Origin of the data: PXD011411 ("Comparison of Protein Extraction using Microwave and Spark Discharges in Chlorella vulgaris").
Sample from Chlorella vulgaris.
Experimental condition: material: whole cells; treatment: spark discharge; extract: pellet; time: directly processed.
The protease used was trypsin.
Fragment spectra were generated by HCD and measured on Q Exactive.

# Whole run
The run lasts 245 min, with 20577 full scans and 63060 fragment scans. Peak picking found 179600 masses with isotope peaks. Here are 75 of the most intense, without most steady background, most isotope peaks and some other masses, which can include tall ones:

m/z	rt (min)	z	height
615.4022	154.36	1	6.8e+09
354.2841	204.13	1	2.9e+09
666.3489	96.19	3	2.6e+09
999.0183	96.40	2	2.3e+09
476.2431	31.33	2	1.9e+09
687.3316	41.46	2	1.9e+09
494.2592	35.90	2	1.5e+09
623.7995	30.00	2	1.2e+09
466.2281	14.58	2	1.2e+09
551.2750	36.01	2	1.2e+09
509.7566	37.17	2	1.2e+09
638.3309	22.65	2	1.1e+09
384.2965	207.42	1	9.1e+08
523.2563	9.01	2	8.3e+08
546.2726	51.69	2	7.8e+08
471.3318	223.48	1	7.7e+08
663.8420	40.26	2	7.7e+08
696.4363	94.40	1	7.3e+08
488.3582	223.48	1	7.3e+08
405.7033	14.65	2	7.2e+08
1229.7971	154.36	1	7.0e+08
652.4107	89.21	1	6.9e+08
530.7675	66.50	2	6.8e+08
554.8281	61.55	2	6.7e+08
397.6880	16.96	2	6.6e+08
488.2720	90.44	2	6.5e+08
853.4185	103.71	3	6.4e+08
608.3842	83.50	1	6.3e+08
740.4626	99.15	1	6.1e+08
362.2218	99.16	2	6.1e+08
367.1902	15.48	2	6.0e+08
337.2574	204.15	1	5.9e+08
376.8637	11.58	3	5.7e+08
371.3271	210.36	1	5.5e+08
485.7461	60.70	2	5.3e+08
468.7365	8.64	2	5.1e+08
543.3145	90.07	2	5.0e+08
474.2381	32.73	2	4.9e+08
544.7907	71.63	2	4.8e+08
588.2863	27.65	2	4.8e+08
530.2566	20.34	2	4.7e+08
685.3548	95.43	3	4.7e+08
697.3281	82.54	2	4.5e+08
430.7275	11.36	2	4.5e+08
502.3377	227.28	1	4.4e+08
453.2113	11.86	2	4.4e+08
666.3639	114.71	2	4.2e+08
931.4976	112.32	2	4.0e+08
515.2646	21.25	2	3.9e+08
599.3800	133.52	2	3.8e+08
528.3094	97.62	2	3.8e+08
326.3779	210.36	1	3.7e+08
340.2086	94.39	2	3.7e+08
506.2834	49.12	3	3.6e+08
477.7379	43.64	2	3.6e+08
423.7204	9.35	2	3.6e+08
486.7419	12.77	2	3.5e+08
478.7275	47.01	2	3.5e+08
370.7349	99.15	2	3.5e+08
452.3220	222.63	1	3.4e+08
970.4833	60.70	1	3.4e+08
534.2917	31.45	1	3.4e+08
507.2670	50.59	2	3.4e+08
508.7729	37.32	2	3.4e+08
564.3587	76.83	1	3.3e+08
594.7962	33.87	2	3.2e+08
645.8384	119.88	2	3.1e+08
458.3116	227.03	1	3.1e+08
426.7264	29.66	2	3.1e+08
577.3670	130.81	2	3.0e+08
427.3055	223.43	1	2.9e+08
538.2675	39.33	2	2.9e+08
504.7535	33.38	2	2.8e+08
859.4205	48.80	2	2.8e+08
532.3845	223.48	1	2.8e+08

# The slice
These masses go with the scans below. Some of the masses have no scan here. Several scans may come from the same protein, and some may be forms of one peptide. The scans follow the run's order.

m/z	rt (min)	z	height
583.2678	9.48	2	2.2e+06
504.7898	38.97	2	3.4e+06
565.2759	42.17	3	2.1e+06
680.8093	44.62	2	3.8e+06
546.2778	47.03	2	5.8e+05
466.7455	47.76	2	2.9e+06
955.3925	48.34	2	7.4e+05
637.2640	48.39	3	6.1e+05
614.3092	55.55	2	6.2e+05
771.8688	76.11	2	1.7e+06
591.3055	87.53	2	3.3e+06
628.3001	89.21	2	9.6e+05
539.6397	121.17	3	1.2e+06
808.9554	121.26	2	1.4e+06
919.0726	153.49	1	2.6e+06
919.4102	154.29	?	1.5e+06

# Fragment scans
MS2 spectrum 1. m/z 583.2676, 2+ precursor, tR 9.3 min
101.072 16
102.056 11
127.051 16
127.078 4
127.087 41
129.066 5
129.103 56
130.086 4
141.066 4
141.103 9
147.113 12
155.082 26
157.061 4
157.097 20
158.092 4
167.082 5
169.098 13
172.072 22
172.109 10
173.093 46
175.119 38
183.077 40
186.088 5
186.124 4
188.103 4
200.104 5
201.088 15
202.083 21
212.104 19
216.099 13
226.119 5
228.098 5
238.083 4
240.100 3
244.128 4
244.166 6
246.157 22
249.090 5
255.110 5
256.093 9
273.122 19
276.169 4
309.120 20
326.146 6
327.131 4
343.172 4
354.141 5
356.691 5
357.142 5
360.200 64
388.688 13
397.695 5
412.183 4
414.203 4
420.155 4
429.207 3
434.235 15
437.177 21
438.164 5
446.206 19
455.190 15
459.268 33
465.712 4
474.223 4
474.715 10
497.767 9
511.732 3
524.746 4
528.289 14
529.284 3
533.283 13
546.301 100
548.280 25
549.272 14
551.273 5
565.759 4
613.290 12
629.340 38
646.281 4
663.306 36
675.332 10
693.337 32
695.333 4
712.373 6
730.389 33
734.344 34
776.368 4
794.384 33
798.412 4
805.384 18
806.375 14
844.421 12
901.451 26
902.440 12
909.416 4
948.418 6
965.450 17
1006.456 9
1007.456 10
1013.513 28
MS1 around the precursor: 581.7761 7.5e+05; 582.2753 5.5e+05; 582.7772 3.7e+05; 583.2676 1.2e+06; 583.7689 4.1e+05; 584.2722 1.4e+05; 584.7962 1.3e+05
Peaks accounted for: 175.119 y1, 246.157 y2, 360.200 y3, 459.268 y4, 546.301 y5, 693.337 y6, 794.384 y7, 397.695 y7++, 965.450 y9, 201.088 b2, 158.092 y1-NH3, 343.172 y3-NH3, 528.289 y5-H2O, 629.340 y6-CH4SO, 675.332 y6-H2O, 730.389 y7-CH4SO, 776.368 y7-H2O, 388.688 y7-H2O++, 446.206 y8-NH3++, 901.451 y9-CH4SO, 948.418 y9-NH3, 474.223 y9-H2O++, 474.715 y9-NH3++, 183.077 b2-H2O, 240.100 b3-H2O, 354.141 b4-H2O, 455.190 b5-H2O, 102.056 a1, 173.093 a2, 551.273 precursor-CH4SO++, 255.110 int GNT-H2O, 273.122 int GNT, 420.155 int GNTM(+15.99)
Peptide call: EAGNTM(+15.99)SVNAR (99%)
From: Triosephosphate isomerase (D9Q98_009017, A0A9D4TH01)

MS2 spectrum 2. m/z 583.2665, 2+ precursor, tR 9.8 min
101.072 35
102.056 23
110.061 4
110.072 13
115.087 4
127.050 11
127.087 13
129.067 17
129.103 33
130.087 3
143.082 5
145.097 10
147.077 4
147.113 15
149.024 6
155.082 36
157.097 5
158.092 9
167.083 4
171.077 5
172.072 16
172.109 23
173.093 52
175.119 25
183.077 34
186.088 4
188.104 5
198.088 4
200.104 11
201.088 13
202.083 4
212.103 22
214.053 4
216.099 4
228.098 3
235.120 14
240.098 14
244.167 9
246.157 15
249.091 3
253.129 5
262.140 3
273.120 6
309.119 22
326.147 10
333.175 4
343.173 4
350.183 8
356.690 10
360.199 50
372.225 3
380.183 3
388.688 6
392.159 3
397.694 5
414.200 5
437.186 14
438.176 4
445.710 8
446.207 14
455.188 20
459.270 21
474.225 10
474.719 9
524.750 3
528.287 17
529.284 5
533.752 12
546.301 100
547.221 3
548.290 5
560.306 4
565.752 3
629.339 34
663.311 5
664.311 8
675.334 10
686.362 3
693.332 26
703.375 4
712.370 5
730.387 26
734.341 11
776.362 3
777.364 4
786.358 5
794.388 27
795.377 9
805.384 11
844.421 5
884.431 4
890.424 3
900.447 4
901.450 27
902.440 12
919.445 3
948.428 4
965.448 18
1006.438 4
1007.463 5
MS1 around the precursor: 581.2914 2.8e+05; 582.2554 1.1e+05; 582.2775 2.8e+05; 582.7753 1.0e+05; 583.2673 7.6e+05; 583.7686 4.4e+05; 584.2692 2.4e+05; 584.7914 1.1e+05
The same precursor as scan 1. Recurring here: that scan's y2, y3, y4, y5, y6, y7, y7++ and y9.
Peaks accounted for: 175.119 y1, 246.157 y2, 360.199 y3, 459.270 y4, 546.301 y5, 693.332 y6, 794.388 y7, 397.694 y7++, 965.448 y9, 201.088 b2, 158.092 y1-NH3, 343.173 y3-NH3, 528.287 y5-H2O, 629.339 y6-CH4SO, 675.334 y6-H2O, 730.387 y7-CH4SO, 777.364 y7-NH3, 388.688 y7-H2O++, 890.424 y8-H2O, 445.710 y8-H2O++, 446.207 y8-NH3++, 901.450 y9-CH4SO, 948.428 y9-NH3, 474.225 y9-H2O++, 474.719 y9-NH3++, 183.077 b2-H2O, 240.098 b3-H2O, 455.188 b5-H2O, 102.056 a1, 173.093 a2, 101.072 int AG-CO, 129.067 int AG, 172.072 int GN, 186.088 int NA, 188.104 int NT-CO, 198.088 int NT-H2O, 216.099 int NT, 249.091 int TM(+15.99), 273.120 int GNT
Peptide call: EAGNTM(+15.99)SVNAR (99%)
From: Triosephosphate isomerase (D9Q98_009017, A0A9D4TH01)

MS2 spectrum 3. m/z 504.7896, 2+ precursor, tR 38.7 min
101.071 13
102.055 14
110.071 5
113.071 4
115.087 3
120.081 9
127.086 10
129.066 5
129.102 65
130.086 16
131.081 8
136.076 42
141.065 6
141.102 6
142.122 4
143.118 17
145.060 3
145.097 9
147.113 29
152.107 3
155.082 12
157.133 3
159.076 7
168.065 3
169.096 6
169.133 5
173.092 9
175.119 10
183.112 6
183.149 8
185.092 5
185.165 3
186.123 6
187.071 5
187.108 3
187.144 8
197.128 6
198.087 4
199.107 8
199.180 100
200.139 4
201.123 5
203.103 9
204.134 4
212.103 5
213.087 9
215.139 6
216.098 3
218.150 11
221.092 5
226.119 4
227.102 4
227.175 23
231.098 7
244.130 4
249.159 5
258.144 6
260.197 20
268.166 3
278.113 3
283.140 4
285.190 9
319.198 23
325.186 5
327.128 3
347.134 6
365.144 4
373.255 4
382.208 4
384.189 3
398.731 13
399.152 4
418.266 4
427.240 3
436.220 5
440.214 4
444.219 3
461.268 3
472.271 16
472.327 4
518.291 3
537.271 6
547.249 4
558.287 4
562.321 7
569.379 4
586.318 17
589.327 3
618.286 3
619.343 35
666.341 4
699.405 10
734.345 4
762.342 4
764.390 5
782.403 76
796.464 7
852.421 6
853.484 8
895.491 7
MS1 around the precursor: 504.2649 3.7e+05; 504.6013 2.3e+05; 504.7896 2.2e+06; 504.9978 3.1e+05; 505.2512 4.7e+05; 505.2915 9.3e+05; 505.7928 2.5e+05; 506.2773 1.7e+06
Peaks accounted for: 147.113 y1, 218.150 y2, 319.198 y3, 418.266 y4, 562.321 y6, 619.343 y7, 782.403 y8, 895.491 y9, 227.175 b2, 129.102 y1-H2O, 130.086 y1-NH3, 200.139 y2-H2O, 201.123 y2-NH3, 764.390 y8-H2O, 199.180 a2, 226.119 int GSV-H2O, 244.130 int GSV, 278.113 int YGG, 365.144 int YGGS, 136.076 Imm-Y
Peptide call: IIYGGSVTAK (99%)
From: Triosephosphate isomerase (D9Q98_009017, A0A9D4TH01)

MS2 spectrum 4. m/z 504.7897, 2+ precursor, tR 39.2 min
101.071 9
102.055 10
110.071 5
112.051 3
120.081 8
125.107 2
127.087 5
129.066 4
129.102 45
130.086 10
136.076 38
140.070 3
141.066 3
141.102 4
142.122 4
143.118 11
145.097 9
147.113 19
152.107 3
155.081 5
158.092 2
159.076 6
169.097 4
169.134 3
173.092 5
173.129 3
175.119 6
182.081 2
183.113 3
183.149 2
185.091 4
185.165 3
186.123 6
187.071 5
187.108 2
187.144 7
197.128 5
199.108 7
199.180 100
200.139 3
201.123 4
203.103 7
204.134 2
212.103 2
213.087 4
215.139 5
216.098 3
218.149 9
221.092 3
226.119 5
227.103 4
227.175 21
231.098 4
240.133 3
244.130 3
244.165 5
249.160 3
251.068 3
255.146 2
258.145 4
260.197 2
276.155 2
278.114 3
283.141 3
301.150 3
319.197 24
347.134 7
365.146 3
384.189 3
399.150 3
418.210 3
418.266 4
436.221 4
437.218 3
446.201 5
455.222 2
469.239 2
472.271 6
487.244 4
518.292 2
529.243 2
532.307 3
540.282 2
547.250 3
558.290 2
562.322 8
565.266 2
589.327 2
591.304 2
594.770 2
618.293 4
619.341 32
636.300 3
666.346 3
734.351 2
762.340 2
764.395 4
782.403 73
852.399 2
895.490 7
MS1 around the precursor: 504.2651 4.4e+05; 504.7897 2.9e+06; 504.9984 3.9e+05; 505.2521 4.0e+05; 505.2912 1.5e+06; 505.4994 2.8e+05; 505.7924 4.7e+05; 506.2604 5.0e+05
Same precursor as scan 3. Shared peaks include scan 3's y1, y2, y3, y4, y6, y7, y8 and y9.
Peaks accounted for: 147.113 y1, 218.149 y2, 319.197 y3, 418.266 y4, 562.322 y6, 619.341 y7, 782.403 y8, 895.490 y9, 227.175 b2, 129.102 y1-H2O, 130.086 y1-NH3, 200.139 y2-H2O, 201.123 y2-NH3, 764.395 y8-H2O, 199.180 a2, 145.097 int TA-CO, 155.081 int TA-H2O, 169.097 int SV-H2O, 173.092 int TA, 187.108 int SV, 221.092 int YG, 226.119 int GSV-H2O, 244.130 int GSV, 278.114 int YGG, 301.150 int GGSV, 365.146 int YGGS, 136.076 Imm-Y
Peptide call: IIYGGSVTAK (99%)
From: Triosephosphate isomerase (D9Q98_009017, A0A9D4TH01)

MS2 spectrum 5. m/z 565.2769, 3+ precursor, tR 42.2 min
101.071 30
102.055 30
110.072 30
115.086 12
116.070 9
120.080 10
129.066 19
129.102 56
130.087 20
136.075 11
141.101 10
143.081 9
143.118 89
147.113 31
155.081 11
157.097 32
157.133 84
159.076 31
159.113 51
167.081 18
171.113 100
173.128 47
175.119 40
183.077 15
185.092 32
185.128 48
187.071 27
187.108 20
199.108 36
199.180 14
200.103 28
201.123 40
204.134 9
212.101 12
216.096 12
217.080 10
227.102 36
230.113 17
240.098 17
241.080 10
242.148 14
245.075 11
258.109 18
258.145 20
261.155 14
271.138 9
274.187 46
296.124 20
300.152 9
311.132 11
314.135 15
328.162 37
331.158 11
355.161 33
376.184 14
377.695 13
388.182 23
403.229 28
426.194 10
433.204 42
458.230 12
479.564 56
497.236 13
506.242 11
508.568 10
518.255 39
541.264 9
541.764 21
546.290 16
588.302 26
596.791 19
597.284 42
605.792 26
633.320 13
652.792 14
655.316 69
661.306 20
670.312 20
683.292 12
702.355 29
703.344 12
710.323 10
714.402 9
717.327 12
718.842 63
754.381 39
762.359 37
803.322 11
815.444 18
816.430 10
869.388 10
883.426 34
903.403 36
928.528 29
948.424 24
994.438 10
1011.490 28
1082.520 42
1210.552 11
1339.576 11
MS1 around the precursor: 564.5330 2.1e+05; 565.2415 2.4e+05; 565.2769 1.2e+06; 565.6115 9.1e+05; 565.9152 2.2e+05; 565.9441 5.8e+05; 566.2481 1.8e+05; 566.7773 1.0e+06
Peaks accounted for: 175.119 y1, 274.187 y2, 403.229 y3, 518.255 y4, 655.316 y5, 328.162 y5++, 754.381 y6, 377.695 y6++, 883.426 y7, 1011.490 y8, 506.242 y8++, 1082.520 y9, 541.764 y9++, 605.792 y10++, 670.312 y11++, 718.842 y12++, 479.564 y12+++, 762.359 y13++, 171.113 b2, 258.145 b3, 497.236 y8-H2O++, 596.791 y10-H2O++, 597.284 y10-NH3++, 661.306 y11-H2O++, 710.323 y12-NH3++, 143.118 a2, 296.124 int SPE-H2O, 314.135 int SPE, 355.161 int PEQ, 101.071 Imm-Q, 102.055 Imm-E, 110.072 Imm-H
Peptide call: VASPEQAQEVHDEVR (99%)
From: Triosephosphate isomerase (D9Q98_009017, A0A9D4TH01)

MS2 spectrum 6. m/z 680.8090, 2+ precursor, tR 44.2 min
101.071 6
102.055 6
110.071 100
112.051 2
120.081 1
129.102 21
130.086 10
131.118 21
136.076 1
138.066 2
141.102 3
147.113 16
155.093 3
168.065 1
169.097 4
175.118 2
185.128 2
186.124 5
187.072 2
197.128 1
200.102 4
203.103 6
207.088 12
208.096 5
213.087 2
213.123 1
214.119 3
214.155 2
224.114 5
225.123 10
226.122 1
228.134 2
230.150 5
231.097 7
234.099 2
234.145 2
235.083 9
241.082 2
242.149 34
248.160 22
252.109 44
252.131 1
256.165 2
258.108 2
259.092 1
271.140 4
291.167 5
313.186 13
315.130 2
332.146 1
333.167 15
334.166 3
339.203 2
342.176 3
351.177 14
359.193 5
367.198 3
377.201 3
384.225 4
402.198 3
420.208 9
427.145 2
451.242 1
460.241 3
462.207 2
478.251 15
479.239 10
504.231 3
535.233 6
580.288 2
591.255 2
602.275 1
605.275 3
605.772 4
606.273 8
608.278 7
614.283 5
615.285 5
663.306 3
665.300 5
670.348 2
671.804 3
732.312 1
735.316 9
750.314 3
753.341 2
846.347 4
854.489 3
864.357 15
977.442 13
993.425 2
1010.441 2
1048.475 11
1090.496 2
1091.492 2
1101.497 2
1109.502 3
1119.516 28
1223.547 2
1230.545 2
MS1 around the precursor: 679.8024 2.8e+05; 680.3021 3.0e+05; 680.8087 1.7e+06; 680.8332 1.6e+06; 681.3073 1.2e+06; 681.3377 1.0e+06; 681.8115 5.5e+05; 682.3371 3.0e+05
Peaks accounted for: no assignments
Peptide call: unidentified

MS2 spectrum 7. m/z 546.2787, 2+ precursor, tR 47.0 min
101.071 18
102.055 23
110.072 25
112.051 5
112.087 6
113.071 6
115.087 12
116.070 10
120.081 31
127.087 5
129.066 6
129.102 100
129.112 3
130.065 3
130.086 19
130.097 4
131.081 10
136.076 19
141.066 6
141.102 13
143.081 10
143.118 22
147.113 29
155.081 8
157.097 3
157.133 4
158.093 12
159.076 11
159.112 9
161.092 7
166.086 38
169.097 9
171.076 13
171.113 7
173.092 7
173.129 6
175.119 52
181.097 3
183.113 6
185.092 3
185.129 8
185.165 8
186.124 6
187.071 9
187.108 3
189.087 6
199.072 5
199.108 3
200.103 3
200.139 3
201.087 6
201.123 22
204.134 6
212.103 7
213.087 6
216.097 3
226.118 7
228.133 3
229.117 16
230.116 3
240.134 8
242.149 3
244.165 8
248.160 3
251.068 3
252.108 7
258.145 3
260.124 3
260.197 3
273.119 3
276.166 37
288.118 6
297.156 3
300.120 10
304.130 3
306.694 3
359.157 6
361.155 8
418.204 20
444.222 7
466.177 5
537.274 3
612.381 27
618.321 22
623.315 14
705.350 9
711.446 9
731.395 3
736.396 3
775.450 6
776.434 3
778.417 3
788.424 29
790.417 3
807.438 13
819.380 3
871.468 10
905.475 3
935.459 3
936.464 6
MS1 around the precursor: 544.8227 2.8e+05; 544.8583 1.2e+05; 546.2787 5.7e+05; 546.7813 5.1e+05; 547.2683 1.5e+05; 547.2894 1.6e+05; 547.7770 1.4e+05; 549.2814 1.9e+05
Peaks accounted for: 175.119 y1, 276.166 y2, 618.321 y6, 788.424 y8, 935.459 y9, 157.097 b1, 304.130 b2, 361.155 b3, 158.093 y1-NH3, 871.468 y9-CH4SO, 240.134 b2-CH4SO, 297.156 b3-CH4SO, 129.102 a1, 537.274 precursor-H2O++, 228.133 int AGV, 242.149 int GIA, 112.087 Imm-R-NH3, 129.112 Imm-R
Peptide call: (+57.02)-VM(+15.99)GIAGVDTR (90%)
From: Carbamoyl phosphate synthase small chain, chloroplastic (D9Q98_003441, A0A9D4TST4)

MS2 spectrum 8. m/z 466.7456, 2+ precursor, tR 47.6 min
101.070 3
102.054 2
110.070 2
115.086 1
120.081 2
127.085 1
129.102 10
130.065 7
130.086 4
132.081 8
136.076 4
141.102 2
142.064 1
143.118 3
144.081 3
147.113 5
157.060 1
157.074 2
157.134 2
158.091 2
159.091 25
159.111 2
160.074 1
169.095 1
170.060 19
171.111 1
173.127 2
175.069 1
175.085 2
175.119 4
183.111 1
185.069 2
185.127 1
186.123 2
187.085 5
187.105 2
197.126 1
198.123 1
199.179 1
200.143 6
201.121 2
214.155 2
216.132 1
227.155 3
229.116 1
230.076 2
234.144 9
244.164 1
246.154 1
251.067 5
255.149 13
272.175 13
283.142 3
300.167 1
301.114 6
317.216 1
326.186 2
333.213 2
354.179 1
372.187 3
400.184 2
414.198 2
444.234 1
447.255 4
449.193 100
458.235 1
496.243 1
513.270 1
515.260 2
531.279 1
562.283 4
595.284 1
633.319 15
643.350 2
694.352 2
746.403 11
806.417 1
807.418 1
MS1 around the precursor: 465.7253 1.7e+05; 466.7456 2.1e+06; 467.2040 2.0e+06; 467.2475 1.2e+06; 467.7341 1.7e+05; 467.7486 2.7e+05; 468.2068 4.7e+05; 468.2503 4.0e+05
Peaks accounted for: 147.113 y1, 234.144 y2, 333.213 y3, 447.255 y4, 562.283 y5, 633.319 y6, 746.403 y7, 300.167 b2, 129.102 y1-H2O, 130.086 y1-NH3, 216.132 y2-H2O, 272.175 a2, 458.235 precursor-NH3++, 301.114 int ADN, 400.184 int ADNV, 414.198 int LADN, 159.091 Imm-W
Peptide call: WLADNVSK (99%)
From: Triosephosphate isomerase (D9Q98_009017, A0A9D4TH01)

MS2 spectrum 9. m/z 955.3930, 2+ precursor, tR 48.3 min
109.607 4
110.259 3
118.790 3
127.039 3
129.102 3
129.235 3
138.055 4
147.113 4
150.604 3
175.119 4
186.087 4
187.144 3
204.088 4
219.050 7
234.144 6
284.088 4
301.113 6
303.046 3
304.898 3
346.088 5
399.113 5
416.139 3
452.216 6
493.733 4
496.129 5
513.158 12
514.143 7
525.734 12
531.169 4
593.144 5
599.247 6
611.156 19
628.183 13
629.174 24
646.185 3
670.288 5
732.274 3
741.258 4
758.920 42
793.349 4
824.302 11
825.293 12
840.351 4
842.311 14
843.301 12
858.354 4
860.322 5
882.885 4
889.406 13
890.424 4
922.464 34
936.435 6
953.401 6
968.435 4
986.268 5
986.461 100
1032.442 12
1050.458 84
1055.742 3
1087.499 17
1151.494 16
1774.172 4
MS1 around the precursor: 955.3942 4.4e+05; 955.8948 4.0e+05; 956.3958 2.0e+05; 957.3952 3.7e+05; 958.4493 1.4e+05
Peaks accounted for: 147.113 y1, 234.144 y2, 452.216 y4, 953.401 y8, 1050.458 y9, 525.734 y9++, 1151.494 y10, 186.087 b2, 301.113 b3, 416.139 b4, 531.169 b5, 646.185 b6, 860.322 b8, 129.102 y1-H2O, 889.406 y8-CH4SO, 986.461 y9-CH4SO, 1032.442 y9-H2O, 493.733 y9-CH4SO++, 1087.499 y10-CH4SO, 284.088 b3-NH3, 399.113 b4-NH3, 513.158 b5-H2O, 514.143 b5-NH3, 628.183 b6-H2O, 629.174 b6-NH3, 741.258 b7-H2O, 842.311 b8-H2O, 843.301 b8-NH3, 346.088 int DDD, 599.247 int PPM(+15.99)QE, 670.288 int PPM(+15.99)QEA
Peptide call: QGDDDDLTPPM(+15.99)QEAM(+15.99)SK (99%)
From: Uric acid-xanthine permease (D9Q98_000238, A0A9D4TZ05)

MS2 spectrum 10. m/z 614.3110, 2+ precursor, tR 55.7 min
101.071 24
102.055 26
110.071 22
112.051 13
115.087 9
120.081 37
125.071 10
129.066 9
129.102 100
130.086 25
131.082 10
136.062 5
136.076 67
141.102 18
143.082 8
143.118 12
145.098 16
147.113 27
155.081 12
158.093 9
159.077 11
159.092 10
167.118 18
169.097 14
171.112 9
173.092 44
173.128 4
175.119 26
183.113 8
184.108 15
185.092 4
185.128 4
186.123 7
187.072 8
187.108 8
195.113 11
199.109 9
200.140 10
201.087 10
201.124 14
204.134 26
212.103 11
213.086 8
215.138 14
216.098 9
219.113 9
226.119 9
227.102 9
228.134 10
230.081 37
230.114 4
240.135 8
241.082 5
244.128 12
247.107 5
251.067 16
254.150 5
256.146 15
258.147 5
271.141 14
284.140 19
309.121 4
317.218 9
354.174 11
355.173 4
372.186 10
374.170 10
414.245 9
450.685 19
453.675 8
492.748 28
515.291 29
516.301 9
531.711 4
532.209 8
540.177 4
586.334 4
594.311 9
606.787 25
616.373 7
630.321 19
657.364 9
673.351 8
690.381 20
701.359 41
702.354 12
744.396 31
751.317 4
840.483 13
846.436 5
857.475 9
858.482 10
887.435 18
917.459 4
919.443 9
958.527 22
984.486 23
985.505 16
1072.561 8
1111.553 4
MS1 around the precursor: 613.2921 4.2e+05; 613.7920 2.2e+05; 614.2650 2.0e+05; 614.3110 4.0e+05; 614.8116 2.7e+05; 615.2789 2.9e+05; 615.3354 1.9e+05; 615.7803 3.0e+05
Peaks accounted for: 175.119 y1, 414.245 y4, 515.291 y5, 630.321 y6, 701.359 y7, 887.435 y8, 984.486 y9, 492.748 y9++, 173.092 b2, 244.128 b3, 158.093 y1-NH3, 155.081 b2-H2O, 226.119 b3-H2O, 145.098 a2, 240.135 int AAP, 355.173 int APW, 159.092 Imm-W
Peptide call: TAAPWADTPAAR (99%)
From: Carbamoyl phosphate synthase small chain, chloroplastic (D9Q98_003441, A0A9D4TST4)

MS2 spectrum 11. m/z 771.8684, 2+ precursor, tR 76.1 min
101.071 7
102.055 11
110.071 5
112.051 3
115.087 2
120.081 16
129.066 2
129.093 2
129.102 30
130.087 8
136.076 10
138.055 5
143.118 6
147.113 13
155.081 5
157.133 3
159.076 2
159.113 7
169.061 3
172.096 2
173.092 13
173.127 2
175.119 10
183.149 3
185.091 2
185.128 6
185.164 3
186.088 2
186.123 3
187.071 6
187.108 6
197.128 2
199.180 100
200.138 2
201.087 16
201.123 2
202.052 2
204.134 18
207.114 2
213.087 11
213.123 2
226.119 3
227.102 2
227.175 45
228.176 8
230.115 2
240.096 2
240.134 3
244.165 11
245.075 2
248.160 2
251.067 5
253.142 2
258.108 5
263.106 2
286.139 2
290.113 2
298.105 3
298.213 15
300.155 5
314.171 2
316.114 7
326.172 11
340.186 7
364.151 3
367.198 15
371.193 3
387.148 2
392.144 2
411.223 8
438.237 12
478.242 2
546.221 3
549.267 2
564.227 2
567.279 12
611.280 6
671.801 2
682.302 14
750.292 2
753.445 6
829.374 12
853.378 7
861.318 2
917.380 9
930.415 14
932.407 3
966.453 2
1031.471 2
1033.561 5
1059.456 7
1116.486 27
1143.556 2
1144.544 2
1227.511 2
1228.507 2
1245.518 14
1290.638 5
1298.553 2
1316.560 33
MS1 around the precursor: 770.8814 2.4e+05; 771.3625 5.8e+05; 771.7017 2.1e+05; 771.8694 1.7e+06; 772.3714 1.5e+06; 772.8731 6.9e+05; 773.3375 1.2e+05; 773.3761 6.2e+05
Peaks accounted for: 147.113 y1, 204.134 y2, 367.198 y3, 438.237 y4, 567.279 y5, 682.302 y6, 829.374 y7, 930.415 y8, 1059.456 y9, 1116.486 y10, 1245.518 y11, 1316.560 y12, 227.175 b2, 298.213 b3, 129.102 y1-H2O, 130.087 y1-NH3, 186.123 y2-H2O, 187.108 y2-NH3, 549.267 y5-H2O, 1227.511 y11-H2O, 1228.507 y11-NH3, 1298.553 y12-H2O, 199.180 a2, 157.133 int IA-CO, 159.076 int EG-CO, 169.061 int EG-H2O, 173.092 int AE-CO, 185.128 int IA, 187.071 int EG, 201.087 int AE, 240.096 int AEG-H2O, 245.075 int DE, 258.108 int AEG, 298.105 int EGE-H2O, 314.171 int IAE, 316.114 int EGE, 364.151 int TFD, 371.193 int IAEG, 387.148 int AEGE, 392.144 int FDE, 102.055 Imm-E, 120.081 Imm-F, 136.076 Imm-Y
Peptide call: LIAEGETFDEAYGK (99%)
From: Uric acid-xanthine permease (D9Q98_000238, A0A9D4TZ05)

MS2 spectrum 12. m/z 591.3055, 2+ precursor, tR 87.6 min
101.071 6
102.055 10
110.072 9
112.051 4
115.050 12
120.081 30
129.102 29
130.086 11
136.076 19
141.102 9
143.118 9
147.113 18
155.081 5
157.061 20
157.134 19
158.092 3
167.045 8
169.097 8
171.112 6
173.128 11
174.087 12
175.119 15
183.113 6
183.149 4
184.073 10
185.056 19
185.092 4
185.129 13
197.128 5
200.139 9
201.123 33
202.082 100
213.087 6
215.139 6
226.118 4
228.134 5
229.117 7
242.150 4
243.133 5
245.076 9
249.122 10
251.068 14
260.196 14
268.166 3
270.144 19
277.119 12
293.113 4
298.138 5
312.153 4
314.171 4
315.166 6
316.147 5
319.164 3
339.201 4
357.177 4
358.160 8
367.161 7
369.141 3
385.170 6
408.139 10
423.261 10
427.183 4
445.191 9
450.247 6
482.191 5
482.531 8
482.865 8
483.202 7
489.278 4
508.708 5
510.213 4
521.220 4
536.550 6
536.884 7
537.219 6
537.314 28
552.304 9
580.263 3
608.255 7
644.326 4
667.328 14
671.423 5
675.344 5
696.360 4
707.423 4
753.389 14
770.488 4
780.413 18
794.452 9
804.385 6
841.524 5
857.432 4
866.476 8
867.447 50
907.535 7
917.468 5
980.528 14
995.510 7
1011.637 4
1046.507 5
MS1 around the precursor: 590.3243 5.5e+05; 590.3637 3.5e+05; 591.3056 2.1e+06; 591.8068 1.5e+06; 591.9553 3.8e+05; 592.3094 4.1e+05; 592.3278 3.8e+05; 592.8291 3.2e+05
Peaks accounted for: 147.113 y1, 260.196 y2, 423.261 y3, 552.304 y4, 667.328 y5, 780.413 y6, 867.447 y7, 980.528 y8, 202.082 b2, 315.166 b3, 129.102 y1-H2O, 130.086 y1-NH3, 184.073 b2-H2O, 185.056 b2-NH3, 298.138 b3-NH3, 385.170 b4-NH3, 174.087 a2, 316.147 int SLD, 358.160 int LDE, 408.139 int DEY, 445.191 int SLDE, 521.220 int LDEY, 102.055 Imm-E, 136.076 Imm-Y
Peptide call: SNISLDEYLK (99%)
From: Carbamoyl phosphate synthase small chain, chloroplastic (D9Q98_003441, A0A9D4TST4)
Likely also present: AIELGSYLASR, charge 2, m/z 590.32; its peaks: 175.119 y1, 185.129 b2, 314.171 b3, 753.389 y7, 866.476 y8, 995.510 y9

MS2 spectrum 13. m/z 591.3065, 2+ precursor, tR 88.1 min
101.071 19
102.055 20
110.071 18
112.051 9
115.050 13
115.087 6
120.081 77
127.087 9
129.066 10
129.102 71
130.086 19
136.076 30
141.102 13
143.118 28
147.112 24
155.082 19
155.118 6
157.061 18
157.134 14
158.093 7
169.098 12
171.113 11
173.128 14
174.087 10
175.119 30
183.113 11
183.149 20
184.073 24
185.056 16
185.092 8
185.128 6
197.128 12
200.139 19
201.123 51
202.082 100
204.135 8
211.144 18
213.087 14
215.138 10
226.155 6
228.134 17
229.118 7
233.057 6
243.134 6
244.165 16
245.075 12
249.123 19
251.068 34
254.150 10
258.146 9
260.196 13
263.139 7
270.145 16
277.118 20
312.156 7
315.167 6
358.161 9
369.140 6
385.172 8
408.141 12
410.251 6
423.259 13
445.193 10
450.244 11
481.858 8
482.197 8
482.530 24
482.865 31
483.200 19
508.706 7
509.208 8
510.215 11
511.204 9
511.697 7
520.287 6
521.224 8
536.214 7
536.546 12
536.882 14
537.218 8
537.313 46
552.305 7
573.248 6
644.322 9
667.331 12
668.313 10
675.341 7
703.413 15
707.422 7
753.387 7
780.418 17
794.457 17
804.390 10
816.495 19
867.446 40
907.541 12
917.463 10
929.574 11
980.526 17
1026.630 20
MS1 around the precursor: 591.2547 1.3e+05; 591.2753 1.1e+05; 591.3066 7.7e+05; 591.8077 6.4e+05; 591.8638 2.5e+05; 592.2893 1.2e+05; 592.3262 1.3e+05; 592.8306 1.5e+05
The same precursor as scan 12. Shared peaks include that scan's y1, y2, y3, y4, y5, y6, y7 and y8.
Peaks accounted for: 147.112 y1, 260.196 y2, 423.259 y3, 552.305 y4, 667.331 y5, 780.418 y6, 867.446 y7, 980.526 y8, 202.082 b2, 315.167 b3, 129.102 y1-H2O, 130.086 y1-NH3, 184.073 b2-H2O, 185.056 b2-NH3, 385.172 b4-NH3, 174.087 a2, 358.161 int LDE, 408.141 int DEY, 445.193 int SLDE, 521.224 int LDEY, 102.055 Imm-E, 136.076 Imm-Y
Peptide call: SNISLDEYLK (99%)
From: Carbamoyl phosphate synthase small chain, chloroplastic (D9Q98_003441, A0A9D4TST4)

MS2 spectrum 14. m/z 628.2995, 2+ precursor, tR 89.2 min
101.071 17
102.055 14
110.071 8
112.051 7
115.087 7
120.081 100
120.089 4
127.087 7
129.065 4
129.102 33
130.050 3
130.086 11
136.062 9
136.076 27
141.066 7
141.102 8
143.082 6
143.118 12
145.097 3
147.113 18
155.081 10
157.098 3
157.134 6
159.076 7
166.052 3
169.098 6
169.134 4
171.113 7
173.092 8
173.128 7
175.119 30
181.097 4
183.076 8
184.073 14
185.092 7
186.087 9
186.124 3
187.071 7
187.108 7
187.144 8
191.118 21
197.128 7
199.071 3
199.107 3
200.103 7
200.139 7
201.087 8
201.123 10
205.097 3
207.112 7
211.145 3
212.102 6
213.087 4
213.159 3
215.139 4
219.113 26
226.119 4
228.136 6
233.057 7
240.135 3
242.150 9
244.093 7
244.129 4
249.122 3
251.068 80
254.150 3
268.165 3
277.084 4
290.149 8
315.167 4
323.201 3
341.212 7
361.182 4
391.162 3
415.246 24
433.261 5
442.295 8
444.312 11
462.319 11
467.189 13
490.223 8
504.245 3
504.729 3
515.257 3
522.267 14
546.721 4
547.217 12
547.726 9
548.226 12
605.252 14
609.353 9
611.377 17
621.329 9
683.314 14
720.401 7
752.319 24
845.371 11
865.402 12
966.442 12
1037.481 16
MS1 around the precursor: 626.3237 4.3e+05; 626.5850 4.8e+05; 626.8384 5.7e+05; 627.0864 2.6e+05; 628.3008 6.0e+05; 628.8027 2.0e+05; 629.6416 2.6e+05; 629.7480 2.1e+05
Peaks accounted for: 175.119 y1, 361.182 y3, 490.223 y4, 605.252 y5, 752.319 y6, 865.402 y7, 1037.481 y9, 219.113 b2, 290.149 b3, 966.442 b9, 191.118 a2, 226.119 int AAT-H2O, 244.129 int AAT, 102.055 Imm-E, 120.081 Imm-F
Peptide call: FAATLFDEADR (99%)
From: Eukaryotic translation initiation factor 3 subunit B (D9Q98_004502, A0A9D4TPR1)

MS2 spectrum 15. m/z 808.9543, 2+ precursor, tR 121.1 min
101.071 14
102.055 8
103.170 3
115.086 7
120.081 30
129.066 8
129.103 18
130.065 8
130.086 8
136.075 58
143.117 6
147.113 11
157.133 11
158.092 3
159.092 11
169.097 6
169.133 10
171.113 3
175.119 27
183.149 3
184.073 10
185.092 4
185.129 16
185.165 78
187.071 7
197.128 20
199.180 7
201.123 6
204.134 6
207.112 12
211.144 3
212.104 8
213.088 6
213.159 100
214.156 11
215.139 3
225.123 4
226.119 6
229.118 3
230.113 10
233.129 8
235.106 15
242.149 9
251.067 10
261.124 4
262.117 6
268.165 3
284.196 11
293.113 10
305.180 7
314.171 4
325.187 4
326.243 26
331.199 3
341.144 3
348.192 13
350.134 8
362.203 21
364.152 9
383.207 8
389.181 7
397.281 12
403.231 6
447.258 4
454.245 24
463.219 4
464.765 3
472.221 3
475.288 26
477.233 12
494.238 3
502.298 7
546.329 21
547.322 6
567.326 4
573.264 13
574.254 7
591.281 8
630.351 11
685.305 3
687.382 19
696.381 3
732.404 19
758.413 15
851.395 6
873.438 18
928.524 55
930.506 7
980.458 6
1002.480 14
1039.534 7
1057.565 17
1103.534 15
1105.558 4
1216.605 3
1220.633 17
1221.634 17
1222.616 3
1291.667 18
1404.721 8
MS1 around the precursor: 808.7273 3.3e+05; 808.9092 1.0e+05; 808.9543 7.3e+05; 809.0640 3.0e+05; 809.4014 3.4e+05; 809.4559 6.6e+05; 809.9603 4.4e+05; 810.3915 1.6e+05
Peaks accounted for: 147.113 y1, 204.134 y2, 305.180 y3, 362.203 y4, 475.288 y5, 546.329 y6, 732.404 y7, 928.524 y9, 464.765 y9++, 1057.565 y10, 1220.633 y11, 1291.667 y12, 213.159 b2, 326.243 b3, 397.281 b4, 129.103 y1-H2O, 130.086 y1-NH3, 185.165 a2, 143.117 int IG-CO, 157.133 int IA-CO, 169.133 int PV-CO, 171.113 int IG, 185.129 int IA, 197.128 int PV, 207.112 int AY-CO, 235.106 int AY, 242.149 int AIG, 284.196 int VIA, 293.113 int YE, 348.192 int IAY, 364.152 int AYE, 383.207 int PVW, 447.258 int VIAY, 454.245 int PVWA, 477.233 int IAYE, 567.326 int PVWAI, 102.055 Imm-E, 136.075 Imm-Y, 159.092 Imm-W, 1221.634 y11 iso1
Peptide call: IVIAYEPVWAIGTGK (99%)
From: Triosephosphate isomerase (D9Q98_009017, A0A9D4TH01)

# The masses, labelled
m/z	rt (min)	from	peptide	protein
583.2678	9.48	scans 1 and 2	EAGNTM(+15.99)SVNAR	Triosephosphate isomerase (A0A9D4TH01)
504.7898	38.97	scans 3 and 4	IIYGGSVTAK	Triosephosphate isomerase (A0A9D4TH01)
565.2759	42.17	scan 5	VASPEQAQEVHDEVR	Triosephosphate isomerase (A0A9D4TH01)
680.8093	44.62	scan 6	not assigned	-
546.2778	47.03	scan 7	(+57.02)-VM(+15.99)GIAGVDTR	Carbamoyl phosphate synthase small chain, chloroplastic (A0A9D4TST4)
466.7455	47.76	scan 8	WLADNVSK	Triosephosphate isomerase (A0A9D4TH01)
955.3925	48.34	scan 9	QGDDDDLTPPM(+15.99)QEAM(+15.99)SK	Uric acid-xanthine permease (A0A9D4TZ05)
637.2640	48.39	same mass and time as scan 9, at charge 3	QGDDDDLTPPM(+15.99)QEAM(+15.99)SK	Uric acid-xanthine permease (A0A9D4TZ05)
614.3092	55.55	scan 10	TAAPWADTPAAR	Carbamoyl phosphate synthase small chain, chloroplastic (A0A9D4TST4)
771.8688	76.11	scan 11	LIAEGETFDEAYGK	Uric acid-xanthine permease (A0A9D4TZ05)
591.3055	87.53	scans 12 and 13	SNISLDEYLK	Carbamoyl phosphate synthase small chain, chloroplastic (A0A9D4TST4)
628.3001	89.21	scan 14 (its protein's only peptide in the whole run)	FAATLFDEADR	Eukaryotic translation initiation factor 3 subunit B (A0A9D4TPR1) (rests on one peptide)
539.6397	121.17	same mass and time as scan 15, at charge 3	IVIAYEPVWAIGTGK	Triosephosphate isomerase (A0A9D4TH01)
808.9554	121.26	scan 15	IVIAYEPVWAIGTGK	Triosephosphate isomerase (A0A9D4TH01)
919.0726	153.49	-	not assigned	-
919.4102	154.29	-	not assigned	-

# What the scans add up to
- Scans 1, 2, 3, 4, 5, 8 and 15: 5 peptides of Triosephosphate isomerase (D9Q98_009017, A0A9D4TH01). These scans cover residues 136-146, 161-190, 192-199 and 207-216 of its 252 residues.
- Scans 7, 10, 12 and 13: 3 peptides of Carbamoyl phosphate synthase small chain, chloroplastic (D9Q98_003441, A0A9D4TST4). These scans cover residues 64-75, 163-172 and 176-185 of its 451 residues.
- Scans 9 and 11: 2 peptides of Uric acid-xanthine permease (D9Q98_000238, A0A9D4TZ05). These scans cover residues 167-180 and 567-583 of its 601 residues.